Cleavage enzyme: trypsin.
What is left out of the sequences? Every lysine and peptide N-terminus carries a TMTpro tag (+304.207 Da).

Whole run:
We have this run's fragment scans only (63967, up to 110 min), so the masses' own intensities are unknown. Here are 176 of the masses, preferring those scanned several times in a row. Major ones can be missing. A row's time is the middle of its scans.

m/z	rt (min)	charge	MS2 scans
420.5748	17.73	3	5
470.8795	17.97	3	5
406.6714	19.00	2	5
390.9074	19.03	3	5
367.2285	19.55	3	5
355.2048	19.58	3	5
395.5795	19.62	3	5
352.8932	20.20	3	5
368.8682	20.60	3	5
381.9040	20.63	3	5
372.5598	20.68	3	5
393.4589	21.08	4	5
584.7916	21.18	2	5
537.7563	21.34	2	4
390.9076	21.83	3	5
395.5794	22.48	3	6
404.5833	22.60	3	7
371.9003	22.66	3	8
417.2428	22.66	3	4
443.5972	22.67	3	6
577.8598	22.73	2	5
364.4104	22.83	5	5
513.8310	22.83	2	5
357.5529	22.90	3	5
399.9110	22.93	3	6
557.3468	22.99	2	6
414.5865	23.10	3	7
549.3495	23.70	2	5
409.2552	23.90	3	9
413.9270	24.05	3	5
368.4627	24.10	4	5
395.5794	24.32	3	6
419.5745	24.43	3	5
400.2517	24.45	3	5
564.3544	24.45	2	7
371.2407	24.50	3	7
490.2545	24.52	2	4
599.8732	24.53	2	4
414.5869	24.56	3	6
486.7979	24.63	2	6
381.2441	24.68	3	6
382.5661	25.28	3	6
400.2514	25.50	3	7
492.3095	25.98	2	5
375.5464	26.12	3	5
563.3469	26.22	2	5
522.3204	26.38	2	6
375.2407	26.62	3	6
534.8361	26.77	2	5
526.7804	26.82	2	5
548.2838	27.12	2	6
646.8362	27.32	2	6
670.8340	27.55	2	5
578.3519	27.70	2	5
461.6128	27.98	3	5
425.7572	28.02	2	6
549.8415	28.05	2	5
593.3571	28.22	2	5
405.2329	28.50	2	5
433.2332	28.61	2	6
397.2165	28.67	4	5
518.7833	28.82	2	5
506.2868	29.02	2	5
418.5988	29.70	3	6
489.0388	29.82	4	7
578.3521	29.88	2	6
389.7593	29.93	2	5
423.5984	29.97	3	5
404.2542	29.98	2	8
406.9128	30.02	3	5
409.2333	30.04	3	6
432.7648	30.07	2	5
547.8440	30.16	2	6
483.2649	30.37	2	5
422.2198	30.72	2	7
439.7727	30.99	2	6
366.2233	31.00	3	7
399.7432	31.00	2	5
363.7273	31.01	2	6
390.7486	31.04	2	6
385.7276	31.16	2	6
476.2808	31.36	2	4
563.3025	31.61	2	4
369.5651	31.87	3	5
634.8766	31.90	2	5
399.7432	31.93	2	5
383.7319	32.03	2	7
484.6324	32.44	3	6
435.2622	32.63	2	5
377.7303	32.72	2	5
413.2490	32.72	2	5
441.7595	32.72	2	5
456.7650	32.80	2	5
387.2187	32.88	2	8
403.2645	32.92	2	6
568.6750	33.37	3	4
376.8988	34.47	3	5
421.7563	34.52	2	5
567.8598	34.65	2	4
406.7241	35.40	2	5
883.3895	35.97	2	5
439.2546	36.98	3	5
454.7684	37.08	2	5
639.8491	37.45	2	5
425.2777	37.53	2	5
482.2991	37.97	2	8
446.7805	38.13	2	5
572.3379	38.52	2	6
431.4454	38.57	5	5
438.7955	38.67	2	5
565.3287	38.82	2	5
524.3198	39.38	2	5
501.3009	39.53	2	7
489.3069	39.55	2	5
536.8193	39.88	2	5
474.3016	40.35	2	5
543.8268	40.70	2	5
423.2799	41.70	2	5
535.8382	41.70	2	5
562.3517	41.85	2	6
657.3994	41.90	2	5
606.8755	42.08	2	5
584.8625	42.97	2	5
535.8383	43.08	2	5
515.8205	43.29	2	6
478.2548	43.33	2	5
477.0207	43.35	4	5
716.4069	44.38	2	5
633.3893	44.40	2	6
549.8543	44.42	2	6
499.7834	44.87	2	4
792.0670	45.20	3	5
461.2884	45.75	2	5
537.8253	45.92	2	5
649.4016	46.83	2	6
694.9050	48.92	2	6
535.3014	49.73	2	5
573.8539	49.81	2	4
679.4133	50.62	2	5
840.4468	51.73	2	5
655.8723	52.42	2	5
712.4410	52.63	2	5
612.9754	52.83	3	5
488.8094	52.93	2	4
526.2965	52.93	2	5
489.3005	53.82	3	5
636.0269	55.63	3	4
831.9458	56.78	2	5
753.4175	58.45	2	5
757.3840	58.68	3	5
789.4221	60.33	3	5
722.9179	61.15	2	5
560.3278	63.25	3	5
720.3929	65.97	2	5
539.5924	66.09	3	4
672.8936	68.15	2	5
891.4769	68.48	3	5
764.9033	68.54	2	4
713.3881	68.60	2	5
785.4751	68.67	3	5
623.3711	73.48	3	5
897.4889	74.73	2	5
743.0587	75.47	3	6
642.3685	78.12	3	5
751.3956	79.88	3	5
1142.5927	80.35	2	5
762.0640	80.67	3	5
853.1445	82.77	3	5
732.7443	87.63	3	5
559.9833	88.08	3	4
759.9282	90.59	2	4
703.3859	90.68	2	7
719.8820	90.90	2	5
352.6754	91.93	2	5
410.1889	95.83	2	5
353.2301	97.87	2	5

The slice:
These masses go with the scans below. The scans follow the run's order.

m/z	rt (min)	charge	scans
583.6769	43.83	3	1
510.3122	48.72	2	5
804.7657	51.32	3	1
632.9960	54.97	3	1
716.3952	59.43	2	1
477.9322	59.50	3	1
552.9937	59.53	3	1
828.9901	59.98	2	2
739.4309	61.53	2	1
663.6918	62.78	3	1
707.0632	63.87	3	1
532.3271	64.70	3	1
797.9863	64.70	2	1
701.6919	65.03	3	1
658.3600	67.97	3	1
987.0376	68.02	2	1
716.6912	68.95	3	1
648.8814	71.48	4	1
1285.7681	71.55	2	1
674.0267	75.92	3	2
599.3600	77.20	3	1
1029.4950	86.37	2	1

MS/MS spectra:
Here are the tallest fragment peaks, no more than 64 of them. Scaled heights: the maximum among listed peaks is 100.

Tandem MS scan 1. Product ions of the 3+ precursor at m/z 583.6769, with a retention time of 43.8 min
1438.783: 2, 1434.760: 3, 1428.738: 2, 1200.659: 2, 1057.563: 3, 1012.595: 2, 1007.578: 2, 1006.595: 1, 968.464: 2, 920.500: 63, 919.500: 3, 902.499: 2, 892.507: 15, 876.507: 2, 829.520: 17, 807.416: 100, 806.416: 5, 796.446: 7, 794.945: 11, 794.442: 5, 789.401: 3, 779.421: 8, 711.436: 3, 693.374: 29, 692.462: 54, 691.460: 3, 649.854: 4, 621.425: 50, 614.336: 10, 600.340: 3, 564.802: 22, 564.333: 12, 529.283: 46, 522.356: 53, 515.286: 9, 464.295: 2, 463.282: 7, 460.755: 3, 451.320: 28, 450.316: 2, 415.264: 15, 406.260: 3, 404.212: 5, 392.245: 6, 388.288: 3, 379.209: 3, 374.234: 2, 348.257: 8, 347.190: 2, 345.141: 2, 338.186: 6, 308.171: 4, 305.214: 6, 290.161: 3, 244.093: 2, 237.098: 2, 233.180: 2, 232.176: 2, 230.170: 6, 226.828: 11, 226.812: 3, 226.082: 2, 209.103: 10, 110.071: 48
ID: SATENIHAVAK [firm]
Fragment annotation: 110.071 is H immonium; 209.103 is internal HA; 226.082 is internal EN-H2O; 244.093 is internal EN; 305.214 is cleaved tag; 308.171 is internal HAV; 345.141 is internal TEN; 379.209 is internal HAVA; 392.245 is b1; 415.264 is y5(2+); 451.320 is y1; 463.282 is b2; 522.356 is y2; 529.283 is b7(2+); 564.333 is b3; 564.802 is b8(2+); 614.336 is b9(2+); 621.425 is y3; 649.854 is b10(2+); 692.462 is y4; 693.374 is b4; 779.421 is a5; 789.401 is b5-H2O; 807.416 is b5; 829.520 is y5; 892.507 is a6; 920.500 is b6; 1057.563 is b7

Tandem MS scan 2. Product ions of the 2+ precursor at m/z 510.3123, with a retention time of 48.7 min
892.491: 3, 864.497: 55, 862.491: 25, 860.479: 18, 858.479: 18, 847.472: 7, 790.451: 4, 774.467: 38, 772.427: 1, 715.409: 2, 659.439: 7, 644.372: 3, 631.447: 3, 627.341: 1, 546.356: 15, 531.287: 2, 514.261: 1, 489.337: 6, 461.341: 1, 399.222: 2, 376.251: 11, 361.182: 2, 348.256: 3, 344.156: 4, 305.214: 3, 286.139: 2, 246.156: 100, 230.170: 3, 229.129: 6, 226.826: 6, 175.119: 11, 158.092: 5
ID: ALGIDAR [firm]
Fragment annotation: 158.092 is y1-NH3; 175.119 is y1; 229.129 is y2-NH3; 246.156 is y2; 286.139 is internal GID; 305.214 is cleaved tag; 344.156 is y3-NH3; 348.256 is a1; 361.182 is y3; 376.251 is b1; 399.222 is internal LGID; 461.341 is a2; 489.337 is b2; 514.261 is y5-NH3; 531.287 is y5; 546.356 is b3; 627.341 is y6-NH3; 631.447 is a4; 644.372 is y6; 659.439 is b4; 774.467 is b5

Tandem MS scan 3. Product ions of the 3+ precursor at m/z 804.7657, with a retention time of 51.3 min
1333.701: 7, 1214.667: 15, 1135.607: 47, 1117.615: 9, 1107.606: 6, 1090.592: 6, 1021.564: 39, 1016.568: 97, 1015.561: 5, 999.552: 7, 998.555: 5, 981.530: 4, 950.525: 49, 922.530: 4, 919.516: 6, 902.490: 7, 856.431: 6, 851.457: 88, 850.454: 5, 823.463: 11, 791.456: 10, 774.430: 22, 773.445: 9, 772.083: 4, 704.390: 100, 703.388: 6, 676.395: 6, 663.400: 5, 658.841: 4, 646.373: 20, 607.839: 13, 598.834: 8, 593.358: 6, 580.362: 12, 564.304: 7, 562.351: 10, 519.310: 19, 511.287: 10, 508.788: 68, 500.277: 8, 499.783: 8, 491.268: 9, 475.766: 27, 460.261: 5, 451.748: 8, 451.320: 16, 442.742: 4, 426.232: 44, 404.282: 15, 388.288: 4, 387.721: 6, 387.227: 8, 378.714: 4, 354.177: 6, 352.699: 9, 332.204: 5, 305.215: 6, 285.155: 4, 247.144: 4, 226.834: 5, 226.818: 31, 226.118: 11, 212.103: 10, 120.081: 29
ID: no peptide assigned

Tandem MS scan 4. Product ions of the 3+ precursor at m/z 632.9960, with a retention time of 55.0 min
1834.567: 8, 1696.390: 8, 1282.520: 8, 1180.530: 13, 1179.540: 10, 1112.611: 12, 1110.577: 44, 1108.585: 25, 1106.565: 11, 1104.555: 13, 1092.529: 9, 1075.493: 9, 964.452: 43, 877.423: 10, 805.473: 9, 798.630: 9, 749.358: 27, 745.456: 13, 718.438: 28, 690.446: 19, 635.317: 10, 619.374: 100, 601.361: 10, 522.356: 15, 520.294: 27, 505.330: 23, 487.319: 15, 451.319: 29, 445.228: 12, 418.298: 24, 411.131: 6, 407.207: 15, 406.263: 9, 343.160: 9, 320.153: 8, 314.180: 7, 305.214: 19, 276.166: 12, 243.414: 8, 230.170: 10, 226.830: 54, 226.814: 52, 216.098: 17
ID: LSNVSQSQNDLMTR [firm]
Fragment annotation: 216.098 is internal SQ; 276.166 is y2; 305.214 is cleaved tag; 343.160 is internal NDL; 407.207 is y3; 418.298 is b1; 487.319 is b2-H2O; 505.330 is b2; 520.294 is y4; 601.361 is b3-H2O; 619.374 is b3; 635.317 is y5; 690.446 is a4; 718.438 is b4; 749.358 is y6; 805.473 is b5; 877.423 is y7; 964.452 is y8; 1179.540 is y10

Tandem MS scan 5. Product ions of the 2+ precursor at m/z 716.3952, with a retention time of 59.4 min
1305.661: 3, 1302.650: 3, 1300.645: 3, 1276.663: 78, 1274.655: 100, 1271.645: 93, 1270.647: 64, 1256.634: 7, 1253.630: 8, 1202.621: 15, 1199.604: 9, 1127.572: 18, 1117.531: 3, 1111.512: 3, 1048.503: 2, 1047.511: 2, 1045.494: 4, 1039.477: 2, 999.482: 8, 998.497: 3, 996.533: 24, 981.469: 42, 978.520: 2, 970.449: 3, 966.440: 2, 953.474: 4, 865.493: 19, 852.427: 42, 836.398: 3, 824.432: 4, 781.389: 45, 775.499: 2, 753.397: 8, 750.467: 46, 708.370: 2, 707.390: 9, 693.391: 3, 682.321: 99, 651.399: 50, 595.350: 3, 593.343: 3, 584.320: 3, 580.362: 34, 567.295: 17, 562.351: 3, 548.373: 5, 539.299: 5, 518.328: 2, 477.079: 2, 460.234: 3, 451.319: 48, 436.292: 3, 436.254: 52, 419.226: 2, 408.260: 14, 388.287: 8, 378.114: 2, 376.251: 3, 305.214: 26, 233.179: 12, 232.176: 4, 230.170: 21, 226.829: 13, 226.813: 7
ID: MMDVAEK [firm]
Fragment annotation: 305.214 is cleaved tag; 408.260 is a1; 436.254 is b1; 451.319 is y1; 539.299 is a2; 562.351 is y2-H2O; 567.295 is b2; 580.362 is y2; 651.399 is y3; 682.321 is b3; 707.390 is p-H2O(2+); 750.467 is y4; 753.397 is a4; 781.389 is b4; 824.432 is a5; 852.427 is b5; 865.493 is y5; 953.474 is a6; 978.520 is y6-H2O; 981.469 is b6; 996.533 is y6

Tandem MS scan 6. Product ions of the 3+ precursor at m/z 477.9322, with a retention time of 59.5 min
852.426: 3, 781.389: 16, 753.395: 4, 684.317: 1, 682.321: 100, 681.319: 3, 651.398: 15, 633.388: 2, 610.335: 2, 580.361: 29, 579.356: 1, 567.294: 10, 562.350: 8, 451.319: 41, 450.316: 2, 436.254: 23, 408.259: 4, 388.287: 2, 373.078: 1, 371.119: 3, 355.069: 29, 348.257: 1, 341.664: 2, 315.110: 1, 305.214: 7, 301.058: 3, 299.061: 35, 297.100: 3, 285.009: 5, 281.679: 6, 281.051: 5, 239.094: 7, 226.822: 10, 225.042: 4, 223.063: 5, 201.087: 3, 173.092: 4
Same neutral mass as scan 5, at another charge and at about the same time. Recurring here: that scan's b1, b2, b3, b4, b5, y1, y2 and y3.
ID: MMDVAEK [firm]
Fragment annotation: 173.092 is internal AE-CO; 201.087 is internal AE; 281.679 is y2-H2O(2+); 305.214 is cleaved tag; 408.259 is a1; 436.254 is b1; 451.319 is y1; 562.350 is y2-H2O; 567.294 is b2; 580.361 is y2; 633.388 is y3-H2O; 651.398 is y3; 682.321 is b3; 753.395 is a4; 781.389 is b4; 852.426 is b5

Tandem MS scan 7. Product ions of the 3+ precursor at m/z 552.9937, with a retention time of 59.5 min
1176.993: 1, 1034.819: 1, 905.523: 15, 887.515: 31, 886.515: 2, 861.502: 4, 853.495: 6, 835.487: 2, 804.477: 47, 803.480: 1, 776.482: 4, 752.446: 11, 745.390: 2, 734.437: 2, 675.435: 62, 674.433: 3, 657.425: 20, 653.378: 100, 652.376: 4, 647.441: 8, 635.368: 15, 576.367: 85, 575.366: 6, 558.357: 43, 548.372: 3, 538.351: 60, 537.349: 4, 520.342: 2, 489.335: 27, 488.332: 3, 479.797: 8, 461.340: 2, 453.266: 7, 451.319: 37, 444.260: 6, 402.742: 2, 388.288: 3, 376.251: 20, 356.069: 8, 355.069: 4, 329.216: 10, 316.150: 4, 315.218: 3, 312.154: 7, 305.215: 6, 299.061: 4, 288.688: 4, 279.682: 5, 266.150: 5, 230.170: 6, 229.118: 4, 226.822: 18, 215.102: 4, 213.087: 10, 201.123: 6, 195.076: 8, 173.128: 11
ID: ALSVETVDSK [firm]
Fragment annotation: 173.128 is internal LS-CO; 201.123 is internal LS; 215.102 is internal VD; 229.118 is internal VE; 305.215 is cleaved tag; 316.150 is internal SVE; 376.251 is b1; 451.319 is y1; 461.340 is a2; 489.335 is b2; 520.342 is y2-H2O; 538.351 is y2; 548.372 is a3; 558.357 is b3-H2O; 576.367 is b3; 635.368 is y3-H2O; 647.441 is a4; 653.378 is y3; 657.425 is b4-H2O; 675.435 is b4; 734.437 is y4-H2O; 752.446 is y4; 776.482 is a5; 804.477 is b5; 835.487 is y5-H2O; 853.495 is y5; 887.515 is b6-H2O; 905.523 is b6

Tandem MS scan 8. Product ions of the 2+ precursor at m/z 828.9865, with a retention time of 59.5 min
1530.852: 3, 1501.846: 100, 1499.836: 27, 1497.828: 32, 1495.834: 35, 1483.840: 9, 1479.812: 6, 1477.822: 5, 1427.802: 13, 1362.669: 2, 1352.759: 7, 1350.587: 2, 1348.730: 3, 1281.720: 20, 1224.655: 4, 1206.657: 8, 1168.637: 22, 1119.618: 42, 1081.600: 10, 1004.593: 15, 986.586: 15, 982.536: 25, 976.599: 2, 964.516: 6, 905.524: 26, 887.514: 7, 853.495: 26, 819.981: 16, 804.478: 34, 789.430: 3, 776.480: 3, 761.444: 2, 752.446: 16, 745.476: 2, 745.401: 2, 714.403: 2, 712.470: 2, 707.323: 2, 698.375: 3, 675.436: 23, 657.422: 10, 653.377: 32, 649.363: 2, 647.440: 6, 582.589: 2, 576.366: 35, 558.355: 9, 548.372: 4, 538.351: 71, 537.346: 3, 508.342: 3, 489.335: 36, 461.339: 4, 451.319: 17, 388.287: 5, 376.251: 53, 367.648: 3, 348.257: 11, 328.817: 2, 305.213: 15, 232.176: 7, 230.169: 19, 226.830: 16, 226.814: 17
The same neutral mass as scan 7, in a different charge state and at about the same time. Recurring here: that scan's b4, b5, b6, y1, y2, y3, y4 and y5.
ID: ALSVETVDSK [firm]
Fragment annotation: 305.213 is cleaved tag; 348.257 is a1; 376.251 is b1; 451.319 is y1; 461.339 is a2; 489.335 is b2; 538.351 is y2; 548.372 is a3; 558.355 is b3-H2O; 576.366 is b3; 647.440 is a4; 653.377 is y3; 657.422 is b4-H2O; 675.436 is b4; 752.446 is y4; 776.480 is a5; 804.478 is b5; 819.981 is p-H2O(2+); 853.495 is y5; 887.514 is b6-H2O; 905.524 is b6; 976.599 is a7; 982.536 is y6; 986.586 is b7-H2O; 1004.593 is b7; 1081.600 is y7; 1119.618 is b8; 1168.637 is y8; 1206.657 is b9; 1281.720 is y9

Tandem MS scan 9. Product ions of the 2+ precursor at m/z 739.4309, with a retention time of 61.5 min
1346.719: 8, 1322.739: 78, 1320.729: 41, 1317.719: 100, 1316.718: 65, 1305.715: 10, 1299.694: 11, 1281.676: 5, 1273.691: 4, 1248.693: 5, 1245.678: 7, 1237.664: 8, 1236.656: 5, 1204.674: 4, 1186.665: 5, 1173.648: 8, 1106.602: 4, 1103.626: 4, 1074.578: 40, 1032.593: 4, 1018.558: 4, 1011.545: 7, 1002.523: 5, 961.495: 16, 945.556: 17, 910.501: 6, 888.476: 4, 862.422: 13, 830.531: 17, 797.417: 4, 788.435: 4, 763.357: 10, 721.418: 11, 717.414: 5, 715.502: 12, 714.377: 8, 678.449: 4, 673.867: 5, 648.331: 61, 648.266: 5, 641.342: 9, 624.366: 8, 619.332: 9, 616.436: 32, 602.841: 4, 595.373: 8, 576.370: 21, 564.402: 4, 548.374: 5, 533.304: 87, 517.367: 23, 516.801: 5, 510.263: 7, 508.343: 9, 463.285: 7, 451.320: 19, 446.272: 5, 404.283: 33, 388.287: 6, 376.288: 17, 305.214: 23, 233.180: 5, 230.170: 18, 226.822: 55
ID: VLVVDDSATVR [firm]
Fragment annotation: 305.214 is cleaved tag; 376.288 is a1; 404.283 is b1; 446.272 is y4; 517.367 is b2; 533.304 is y5; 616.436 is b3; 648.331 is y6; 715.502 is b4; 763.357 is y7; 830.531 is b5; 862.422 is y8; 945.556 is b6; 961.495 is y9; 1032.593 is b7; 1074.578 is y10; 1103.626 is b8; 1186.665 is b9-H2O; 1204.674 is b9

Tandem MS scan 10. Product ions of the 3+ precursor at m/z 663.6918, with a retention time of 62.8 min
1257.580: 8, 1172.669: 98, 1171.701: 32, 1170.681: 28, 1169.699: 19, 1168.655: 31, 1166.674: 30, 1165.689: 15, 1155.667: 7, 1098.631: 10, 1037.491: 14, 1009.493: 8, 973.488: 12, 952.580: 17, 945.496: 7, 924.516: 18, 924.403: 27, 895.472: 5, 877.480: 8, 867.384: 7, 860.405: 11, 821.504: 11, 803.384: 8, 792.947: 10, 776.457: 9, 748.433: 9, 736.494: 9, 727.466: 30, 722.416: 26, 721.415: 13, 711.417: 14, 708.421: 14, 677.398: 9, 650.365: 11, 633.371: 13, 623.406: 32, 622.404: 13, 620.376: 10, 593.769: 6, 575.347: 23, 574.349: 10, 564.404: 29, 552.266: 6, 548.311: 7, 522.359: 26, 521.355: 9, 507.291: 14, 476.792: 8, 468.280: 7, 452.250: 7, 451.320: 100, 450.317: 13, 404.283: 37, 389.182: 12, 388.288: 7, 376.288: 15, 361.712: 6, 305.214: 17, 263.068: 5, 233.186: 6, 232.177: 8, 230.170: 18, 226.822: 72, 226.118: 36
ID: M(+15.99)DNGEGLPQYIK [firm]
Fragment annotation: 305.214 is cleaved tag; 389.182 is internal PQY; 451.320 is y1; 452.250 is b1; 468.280 is y5-NH3(2+); 476.792 is y5(2+); 564.404 is y2; 727.466 is y3; 803.384 is b5-CH4SO; 860.405 is b6-CH4SO; 867.384 is b5; 924.403 is b6; 952.580 is y5; 973.488 is b7-CH4SO; 1009.493 is a7; 1037.491 is b7

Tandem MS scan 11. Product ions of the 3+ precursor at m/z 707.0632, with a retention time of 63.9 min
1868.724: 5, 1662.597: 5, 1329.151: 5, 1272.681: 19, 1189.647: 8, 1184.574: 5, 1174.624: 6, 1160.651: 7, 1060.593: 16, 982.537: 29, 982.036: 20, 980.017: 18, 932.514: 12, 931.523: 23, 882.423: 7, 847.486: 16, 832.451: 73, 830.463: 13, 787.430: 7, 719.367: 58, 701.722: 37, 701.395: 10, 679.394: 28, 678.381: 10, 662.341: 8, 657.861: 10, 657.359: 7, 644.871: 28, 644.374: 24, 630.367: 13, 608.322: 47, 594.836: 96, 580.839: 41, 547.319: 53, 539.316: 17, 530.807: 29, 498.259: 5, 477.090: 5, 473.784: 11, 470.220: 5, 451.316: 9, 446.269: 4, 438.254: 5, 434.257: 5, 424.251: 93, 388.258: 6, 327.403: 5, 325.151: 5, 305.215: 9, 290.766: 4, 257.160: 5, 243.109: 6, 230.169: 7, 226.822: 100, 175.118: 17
ID: RGTLDVNQVIGDTTAVR [firm]
Fragment annotation: 175.118 is y1; 243.109 is internal NQ; 257.160 is y2-NH3; 305.215 is cleaved tag; 424.251 is b5(2+); 446.269 is y4; 473.784 is b6(2+); 530.807 is b7(2+); 547.319 is y5; 594.836 is b8(2+); 644.374 is b9(2+); 644.871 is b9(2+) iso1; 662.341 is y6; 701.395 is p-NH3(3+); 719.367 is y7; 830.463 is b5-NH3; 832.451 is y8; 847.486 is b5; 931.523 is y9; 1060.593 is b7; 1272.681 is y12

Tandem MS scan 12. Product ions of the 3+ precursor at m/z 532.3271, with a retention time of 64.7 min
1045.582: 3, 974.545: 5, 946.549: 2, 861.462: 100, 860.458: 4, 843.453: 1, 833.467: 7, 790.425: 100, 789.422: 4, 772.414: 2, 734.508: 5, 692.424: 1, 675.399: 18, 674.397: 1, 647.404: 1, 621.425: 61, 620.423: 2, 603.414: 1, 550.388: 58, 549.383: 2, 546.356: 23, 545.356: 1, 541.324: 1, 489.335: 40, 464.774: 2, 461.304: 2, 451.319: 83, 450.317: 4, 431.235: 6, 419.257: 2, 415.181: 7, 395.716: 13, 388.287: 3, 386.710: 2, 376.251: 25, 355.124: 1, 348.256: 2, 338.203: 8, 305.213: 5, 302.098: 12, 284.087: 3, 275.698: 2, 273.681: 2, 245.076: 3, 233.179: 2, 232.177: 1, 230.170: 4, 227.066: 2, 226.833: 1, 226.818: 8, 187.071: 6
ID: ALGEDAIAVK [firm]
Fragment annotation: 187.071 is internal GE; 227.066 is internal ED-H2O; 245.076 is internal ED; 275.698 is y2(2+); 284.087 is internal GED-H2O; 302.098 is internal GED; 305.213 is cleaved tag; 348.256 is a1; 376.251 is b1; 415.181 is internal LGED; 451.319 is y1; 489.335 is b2; 546.356 is b3; 550.388 is y2; 603.414 is y3-H2O; 621.425 is y3; 647.404 is a4; 675.399 is b4; 734.508 is y4; 772.414 is b5-H2O; 790.425 is b5; 833.467 is a6; 843.453 is b6-H2O; 861.462 is b6; 946.549 is a7; 974.545 is b7; 1045.582 is b8

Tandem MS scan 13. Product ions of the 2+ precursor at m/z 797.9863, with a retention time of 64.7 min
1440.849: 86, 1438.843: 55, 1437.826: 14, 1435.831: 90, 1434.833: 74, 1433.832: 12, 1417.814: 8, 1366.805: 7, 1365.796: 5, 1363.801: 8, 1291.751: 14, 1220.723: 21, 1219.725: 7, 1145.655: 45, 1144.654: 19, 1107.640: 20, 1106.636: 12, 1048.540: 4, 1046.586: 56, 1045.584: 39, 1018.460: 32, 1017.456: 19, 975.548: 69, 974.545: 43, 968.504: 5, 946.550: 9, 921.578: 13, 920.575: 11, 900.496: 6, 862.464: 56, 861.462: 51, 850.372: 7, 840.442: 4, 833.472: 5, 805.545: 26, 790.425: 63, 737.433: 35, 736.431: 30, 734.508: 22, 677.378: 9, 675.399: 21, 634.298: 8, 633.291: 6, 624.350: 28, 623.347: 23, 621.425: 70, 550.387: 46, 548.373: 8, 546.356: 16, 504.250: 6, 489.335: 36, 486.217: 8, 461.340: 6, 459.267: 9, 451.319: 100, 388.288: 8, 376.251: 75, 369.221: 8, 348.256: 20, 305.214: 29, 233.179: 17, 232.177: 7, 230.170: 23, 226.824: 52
Same neutral mass as scan 12, at another charge and at about the same time. Shared peaks include scan 12's b5, b6, b7, b8, y1, y2, y3 and y4.
ID: ALGEDAIAVK [firm]
Fragment annotation: 305.214 is cleaved tag; 348.256 is a1; 376.251 is b1; 451.319 is y1; 461.340 is a2; 489.335 is b2; 546.356 is b3; 550.387 is y2; 621.425 is y3; 675.399 is b4; 734.508 is y4; 790.425 is b5; 805.545 is y5; 833.472 is a6; 861.462 is b6; 862.464 is b6 iso1; 920.575 is y6; 946.550 is a7; 974.545 is b7; 1045.584 is b8; 1106.636 is y8; 1144.654 is b9; 1219.725 is y9
Looks chimeric with: GFNIYADSTVPATDESQNR (3+, m/z 797.06): 504.250 is y4; 623.347 is b3; 633.291 is y5; 736.431 is b4; 1017.456 is y9

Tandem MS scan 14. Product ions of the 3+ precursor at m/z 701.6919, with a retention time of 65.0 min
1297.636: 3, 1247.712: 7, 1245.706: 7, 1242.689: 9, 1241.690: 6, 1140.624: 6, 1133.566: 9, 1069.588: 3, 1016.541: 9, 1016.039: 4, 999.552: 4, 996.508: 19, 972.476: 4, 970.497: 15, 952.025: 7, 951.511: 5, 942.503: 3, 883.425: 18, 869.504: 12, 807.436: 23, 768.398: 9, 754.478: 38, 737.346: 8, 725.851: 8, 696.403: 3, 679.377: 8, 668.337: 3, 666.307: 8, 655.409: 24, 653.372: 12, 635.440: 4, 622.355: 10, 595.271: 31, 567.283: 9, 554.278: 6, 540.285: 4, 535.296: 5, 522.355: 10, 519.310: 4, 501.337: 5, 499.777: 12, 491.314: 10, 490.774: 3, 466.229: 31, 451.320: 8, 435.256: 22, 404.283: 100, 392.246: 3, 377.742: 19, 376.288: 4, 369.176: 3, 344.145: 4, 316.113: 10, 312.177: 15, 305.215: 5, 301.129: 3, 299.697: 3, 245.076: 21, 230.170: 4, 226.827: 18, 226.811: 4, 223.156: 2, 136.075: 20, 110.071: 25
ID: SVMGQYHLDDVLEHR [firm]
Fragment annotation: 110.071 is H immonium; 136.075 is Y immonium; 305.215 is cleaved tag; 312.177 is y2; 344.145 is internal LDD; 392.246 is b1; 491.314 is b2; 554.278 is b7(2+); 567.283 is y9(2+); 622.355 is b3; 653.372 is y5; 668.337 is b9(2+); 679.377 is b4; 725.851 is b10(2+); 768.398 is y6; 807.436 is b5; 883.425 is y7; 942.503 is a6; 970.497 is b6; 996.508 is y8; 1133.566 is y9

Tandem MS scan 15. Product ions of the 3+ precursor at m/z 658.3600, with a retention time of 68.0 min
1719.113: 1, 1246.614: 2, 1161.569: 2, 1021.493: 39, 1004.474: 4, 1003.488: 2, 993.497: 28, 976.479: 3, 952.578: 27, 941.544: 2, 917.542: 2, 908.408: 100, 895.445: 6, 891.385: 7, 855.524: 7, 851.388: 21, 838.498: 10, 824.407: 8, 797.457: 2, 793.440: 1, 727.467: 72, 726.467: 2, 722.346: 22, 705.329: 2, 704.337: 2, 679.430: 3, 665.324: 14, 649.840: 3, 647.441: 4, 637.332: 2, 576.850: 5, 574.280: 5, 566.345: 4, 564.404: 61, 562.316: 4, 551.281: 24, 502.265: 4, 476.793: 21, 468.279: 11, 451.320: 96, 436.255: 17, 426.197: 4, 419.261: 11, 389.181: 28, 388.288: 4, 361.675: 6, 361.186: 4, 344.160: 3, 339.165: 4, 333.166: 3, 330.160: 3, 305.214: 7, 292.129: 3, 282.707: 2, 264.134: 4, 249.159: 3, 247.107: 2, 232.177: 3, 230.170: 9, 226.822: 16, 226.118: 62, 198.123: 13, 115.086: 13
Relative to scan 10, the neutral mass is about 16.00 Da lighter. Recurring here: scan 10's y1, y2, y3, y5 and y5(2+). Shifted by that mass: that scan's b1 to 436.255, b5 to 851.388, b6 to 908.408, b7 to 1021.493.
ID: MDNGEGLPQYIK [firm]
Fragment annotation: 198.123 is internal PQ-CO; 226.118 is internal PQ; 264.134 is internal QY-CO; 282.707 is y2(2+); 292.129 is internal QY; 305.214 is cleaved tag; 389.181 is internal PQY; 436.255 is b1; 451.320 is y1; 468.279 is y5-NH3(2+); 476.793 is y5(2+); 502.265 is internal LPQY; 551.281 is b2; 564.404 is y2; 637.332 is a3; 665.324 is b3; 704.337 is b4-H2O; 722.346 is b4; 727.467 is y3; 838.498 is y4-NH3; 851.388 is b5; 855.524 is y4; 891.385 is b6-NH3; 908.408 is b6; 952.578 is y5; 993.497 is a7; 1003.488 is b7-H2O; 1004.474 is b7-NH3; 1021.493 is b7; 1246.614 is b9
Looks chimeric with: GEAFDAHNFLDK (3+, m/z 658.02): 562.316 is b3; 566.345 is y2; 679.430 is y3; 824.407 is b5; 895.445 is b6

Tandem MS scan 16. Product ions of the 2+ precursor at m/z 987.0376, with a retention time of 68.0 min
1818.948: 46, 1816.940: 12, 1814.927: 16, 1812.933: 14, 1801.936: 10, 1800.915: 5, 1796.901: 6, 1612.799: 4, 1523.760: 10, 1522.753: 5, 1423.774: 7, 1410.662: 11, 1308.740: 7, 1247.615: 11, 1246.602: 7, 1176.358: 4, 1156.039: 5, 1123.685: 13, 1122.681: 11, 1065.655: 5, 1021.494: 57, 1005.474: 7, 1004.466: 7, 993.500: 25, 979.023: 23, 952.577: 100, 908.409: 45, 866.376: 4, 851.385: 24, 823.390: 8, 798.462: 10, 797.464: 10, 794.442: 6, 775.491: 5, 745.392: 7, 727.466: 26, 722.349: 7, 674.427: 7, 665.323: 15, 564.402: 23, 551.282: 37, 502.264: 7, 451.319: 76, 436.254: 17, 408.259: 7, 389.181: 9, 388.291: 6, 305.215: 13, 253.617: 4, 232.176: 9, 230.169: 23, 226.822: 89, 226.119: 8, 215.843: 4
The same neutral mass as scan 15, at another charge and at about the same time. Shared peaks include scan 15's b5, b6, b7, b9, y1, y2, y3 and y5.
ID: MDNGEGLPQYIK [firm]
Fragment annotation: 226.119 is internal PQ; 305.215 is cleaved tag; 389.181 is internal PQY; 408.259 is a1; 436.254 is b1; 451.319 is y1; 502.264 is internal LPQY; 551.282 is b2; 564.402 is y2; 665.323 is b3; 722.349 is b4; 727.466 is y3; 823.390 is a5; 851.385 is b5; 908.409 is b6; 952.577 is y5; 993.500 is a7; 1004.466 is b7-NH3; 1005.474 is b7-NH3 iso1; 1021.494 is b7; 1065.655 is y6; 1122.681 is y7; 1123.685 is y7 iso1; 1246.602 is b9; 1308.740 is y9; 1522.753 is b11

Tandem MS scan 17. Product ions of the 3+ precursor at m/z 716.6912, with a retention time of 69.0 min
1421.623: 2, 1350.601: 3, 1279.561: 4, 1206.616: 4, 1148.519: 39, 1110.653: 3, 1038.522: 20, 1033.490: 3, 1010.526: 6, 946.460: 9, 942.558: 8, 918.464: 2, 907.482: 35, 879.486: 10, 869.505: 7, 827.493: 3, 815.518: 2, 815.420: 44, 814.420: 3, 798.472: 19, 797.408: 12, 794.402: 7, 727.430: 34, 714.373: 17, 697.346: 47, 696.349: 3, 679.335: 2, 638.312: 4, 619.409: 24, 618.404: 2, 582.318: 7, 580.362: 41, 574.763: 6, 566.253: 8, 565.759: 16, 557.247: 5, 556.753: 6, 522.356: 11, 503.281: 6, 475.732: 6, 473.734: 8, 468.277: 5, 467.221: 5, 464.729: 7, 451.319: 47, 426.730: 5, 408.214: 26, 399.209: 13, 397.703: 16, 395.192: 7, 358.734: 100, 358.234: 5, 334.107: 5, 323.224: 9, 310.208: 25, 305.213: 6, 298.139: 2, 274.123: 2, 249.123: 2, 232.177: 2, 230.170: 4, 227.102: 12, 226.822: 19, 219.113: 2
ID: Q(-17.03)SPNTMSDMAAFEK [fair]; or QSPN(-17.03)TMSDMAAFEK [speculative]
Too few site-determining ions to place the modification firmly.
Fragment annotation under the best match: 219.113 is internal AF; 274.123 is internal MAA; 305.213 is cleaved tag; 334.107 is internal MSD; 451.319 is y1; 503.281 is b2; 580.362 is y2; 582.318 is b3-H2O; 697.346 is b4-NH3; 714.373 is b4; 727.430 is y3; 797.408 is b5-H2O; 798.472 is y4; 815.420 is b5; 869.505 is y5; 918.464 is a6; 946.460 is b6; 1033.490 is b7; 1148.519 is b8; 1279.561 is b9; 1350.601 is b10; 1421.623 is b11

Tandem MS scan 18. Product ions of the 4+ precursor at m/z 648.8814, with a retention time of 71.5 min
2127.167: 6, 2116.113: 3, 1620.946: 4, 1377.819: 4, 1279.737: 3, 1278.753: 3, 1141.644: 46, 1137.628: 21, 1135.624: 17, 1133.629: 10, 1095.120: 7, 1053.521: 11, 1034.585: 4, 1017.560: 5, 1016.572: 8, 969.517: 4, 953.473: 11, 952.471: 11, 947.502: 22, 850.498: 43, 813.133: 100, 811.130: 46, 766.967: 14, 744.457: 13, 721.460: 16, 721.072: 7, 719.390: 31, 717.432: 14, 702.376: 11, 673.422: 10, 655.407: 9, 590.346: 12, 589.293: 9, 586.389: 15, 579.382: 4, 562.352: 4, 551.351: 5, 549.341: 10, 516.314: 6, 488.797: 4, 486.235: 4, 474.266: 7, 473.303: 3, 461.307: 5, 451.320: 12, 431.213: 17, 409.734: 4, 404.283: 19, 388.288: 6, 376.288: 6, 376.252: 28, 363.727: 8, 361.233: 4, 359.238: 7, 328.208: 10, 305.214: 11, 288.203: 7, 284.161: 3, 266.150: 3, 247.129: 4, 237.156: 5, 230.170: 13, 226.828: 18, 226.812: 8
ID: VGEEVEIVGIKETQK + a sodium ion in place of a proton (+21.982 Da) (site open) [good]
Fragment annotation: 305.214 is cleaved tag; 376.288 is a1; 404.283 is b1; 451.320 is y1; 461.307 is b2; 549.341 is y9(3+); 562.352 is a3; 579.382 is y2; 590.346 is b3; 717.432 is y7(2+); 719.390 is b4; 766.967 is y8(2+); 947.502 is b6; 1095.120 is y14(2+); 1141.644 is b8-H2O

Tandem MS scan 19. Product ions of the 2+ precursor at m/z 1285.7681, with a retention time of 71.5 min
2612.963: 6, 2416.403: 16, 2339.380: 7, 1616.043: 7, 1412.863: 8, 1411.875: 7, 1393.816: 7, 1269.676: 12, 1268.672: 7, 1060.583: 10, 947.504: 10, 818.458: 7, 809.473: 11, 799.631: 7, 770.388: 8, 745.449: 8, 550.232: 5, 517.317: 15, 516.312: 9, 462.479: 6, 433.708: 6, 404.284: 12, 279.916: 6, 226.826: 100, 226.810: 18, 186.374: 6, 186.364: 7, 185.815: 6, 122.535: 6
ID: VGEEVEIVGIKETQK [good]
Fragment annotation: 404.284 is b1; 809.473 is y4; 818.458 is b5; 947.504 is b6; 1060.583 is b7; 1411.875 is y7

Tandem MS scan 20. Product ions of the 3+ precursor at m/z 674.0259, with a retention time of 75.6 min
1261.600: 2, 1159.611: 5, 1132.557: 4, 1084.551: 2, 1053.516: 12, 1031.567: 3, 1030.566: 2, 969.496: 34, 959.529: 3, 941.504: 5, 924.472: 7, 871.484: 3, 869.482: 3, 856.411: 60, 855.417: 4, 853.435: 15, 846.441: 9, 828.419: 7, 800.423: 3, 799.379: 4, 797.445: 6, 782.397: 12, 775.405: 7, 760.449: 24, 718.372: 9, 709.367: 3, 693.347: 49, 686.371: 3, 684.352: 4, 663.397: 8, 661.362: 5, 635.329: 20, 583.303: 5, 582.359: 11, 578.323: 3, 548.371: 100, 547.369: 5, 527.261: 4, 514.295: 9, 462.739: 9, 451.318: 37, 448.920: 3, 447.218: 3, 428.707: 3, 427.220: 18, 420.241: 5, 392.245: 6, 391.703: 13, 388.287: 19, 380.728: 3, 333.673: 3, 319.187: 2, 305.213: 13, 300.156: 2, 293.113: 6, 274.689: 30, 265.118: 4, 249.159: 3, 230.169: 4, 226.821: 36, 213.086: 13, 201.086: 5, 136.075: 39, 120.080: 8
ID: TNDFAAEVAAQM(+15.99)K [firm]
Fragment annotation: 120.080 is F immonium; 305.213 is cleaved tag; 451.318 is y1; 635.329 is b3; 782.397 is b4; 797.445 is y4; 853.435 is b5; 924.472 is b6; 1053.516 is b7
Looks chimeric with: SWDYLYEPDPK (3+, m/z 674.36): 548.371 is y2; 578.323 is b2; 663.397 is y3; 693.347 is b3; 760.449 is y4; 856.411 is b4; 969.496 is b5; 1132.557 is b6; 1261.600 is b7

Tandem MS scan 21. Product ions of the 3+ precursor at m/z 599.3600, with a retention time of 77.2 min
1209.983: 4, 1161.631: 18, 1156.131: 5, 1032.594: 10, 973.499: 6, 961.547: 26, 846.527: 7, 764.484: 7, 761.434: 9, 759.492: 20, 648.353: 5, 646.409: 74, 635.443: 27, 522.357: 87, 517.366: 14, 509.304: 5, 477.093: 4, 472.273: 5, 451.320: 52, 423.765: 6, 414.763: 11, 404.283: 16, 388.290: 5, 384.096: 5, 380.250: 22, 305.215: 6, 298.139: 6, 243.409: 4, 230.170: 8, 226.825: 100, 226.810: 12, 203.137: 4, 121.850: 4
ID: VLELSDAEIAK [firm]
Fragment annotation: 305.215 is cleaved tag; 404.283 is b1; 451.320 is y1; 517.366 is b2; 522.357 is y2; 635.443 is y3; 646.409 is b3; 759.492 is b4; 764.484 is y4; 846.527 is b5; 961.547 is b6; 1032.594 is b7; 1161.631 is b8

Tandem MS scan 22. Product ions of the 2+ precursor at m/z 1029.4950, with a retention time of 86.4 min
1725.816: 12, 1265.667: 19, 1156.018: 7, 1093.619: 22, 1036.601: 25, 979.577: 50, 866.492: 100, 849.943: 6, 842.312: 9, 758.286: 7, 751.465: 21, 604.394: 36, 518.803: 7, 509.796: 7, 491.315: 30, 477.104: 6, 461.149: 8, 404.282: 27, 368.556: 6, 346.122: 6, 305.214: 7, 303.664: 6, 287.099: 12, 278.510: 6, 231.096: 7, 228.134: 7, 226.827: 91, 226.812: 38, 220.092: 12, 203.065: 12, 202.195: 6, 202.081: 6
ID: VSIFDLGGGDTEDDLNS [firm]
Fragment annotation: 202.081 is y2-H2O; 203.065 is y2-NH3; 220.092 is y2; 228.134 is internal LN; 231.096 is internal TE; 287.099 is internal GGGD; 305.214 is cleaved tag; 346.122 is internal DTE; 404.282 is b1; 461.149 is internal DTED; 491.315 is b2; 604.394 is b3; 751.465 is b4; 866.492 is b5; 979.577 is b6; 1036.601 is b7; 1093.619 is b8; 1265.667 is b10; 1725.816 is b14

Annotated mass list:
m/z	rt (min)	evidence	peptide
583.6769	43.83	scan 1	SATENIHAVAK
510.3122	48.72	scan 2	ALGIDAR
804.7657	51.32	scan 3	no label
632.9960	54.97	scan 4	LSNVSQSQNDLMTR
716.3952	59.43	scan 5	MMDVAEK
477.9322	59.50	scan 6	MMDVAEK
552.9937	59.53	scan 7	ALSVETVDSK
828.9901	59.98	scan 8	ALSVETVDSK
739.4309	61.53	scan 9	VLVVDDSATVR
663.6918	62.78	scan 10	M(+15.99)DNGEGLPQYIK
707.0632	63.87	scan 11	RGTLDVNQVIGDTTAVR
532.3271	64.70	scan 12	ALGEDAIAVK
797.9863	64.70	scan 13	ALGEDAIAVK
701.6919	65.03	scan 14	SVMGQYHLDDVLEHR
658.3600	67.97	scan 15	MDNGEGLPQYIK
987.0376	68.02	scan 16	MDNGEGLPQYIK
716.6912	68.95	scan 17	Q(-17.03)SPNTMSDMAAFEK (uncertain)
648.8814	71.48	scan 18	VGEEVEIVGIKETQK with a sodium ion in place of a proton (+21.982 Da) (unlocalised)
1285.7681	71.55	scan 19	VGEEVEIVGIKETQK
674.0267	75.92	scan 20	TNDFAAEVAAQM(+15.99)K
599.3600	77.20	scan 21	VLELSDAEIAK
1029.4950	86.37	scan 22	VSIFDLGGGDTEDDLNS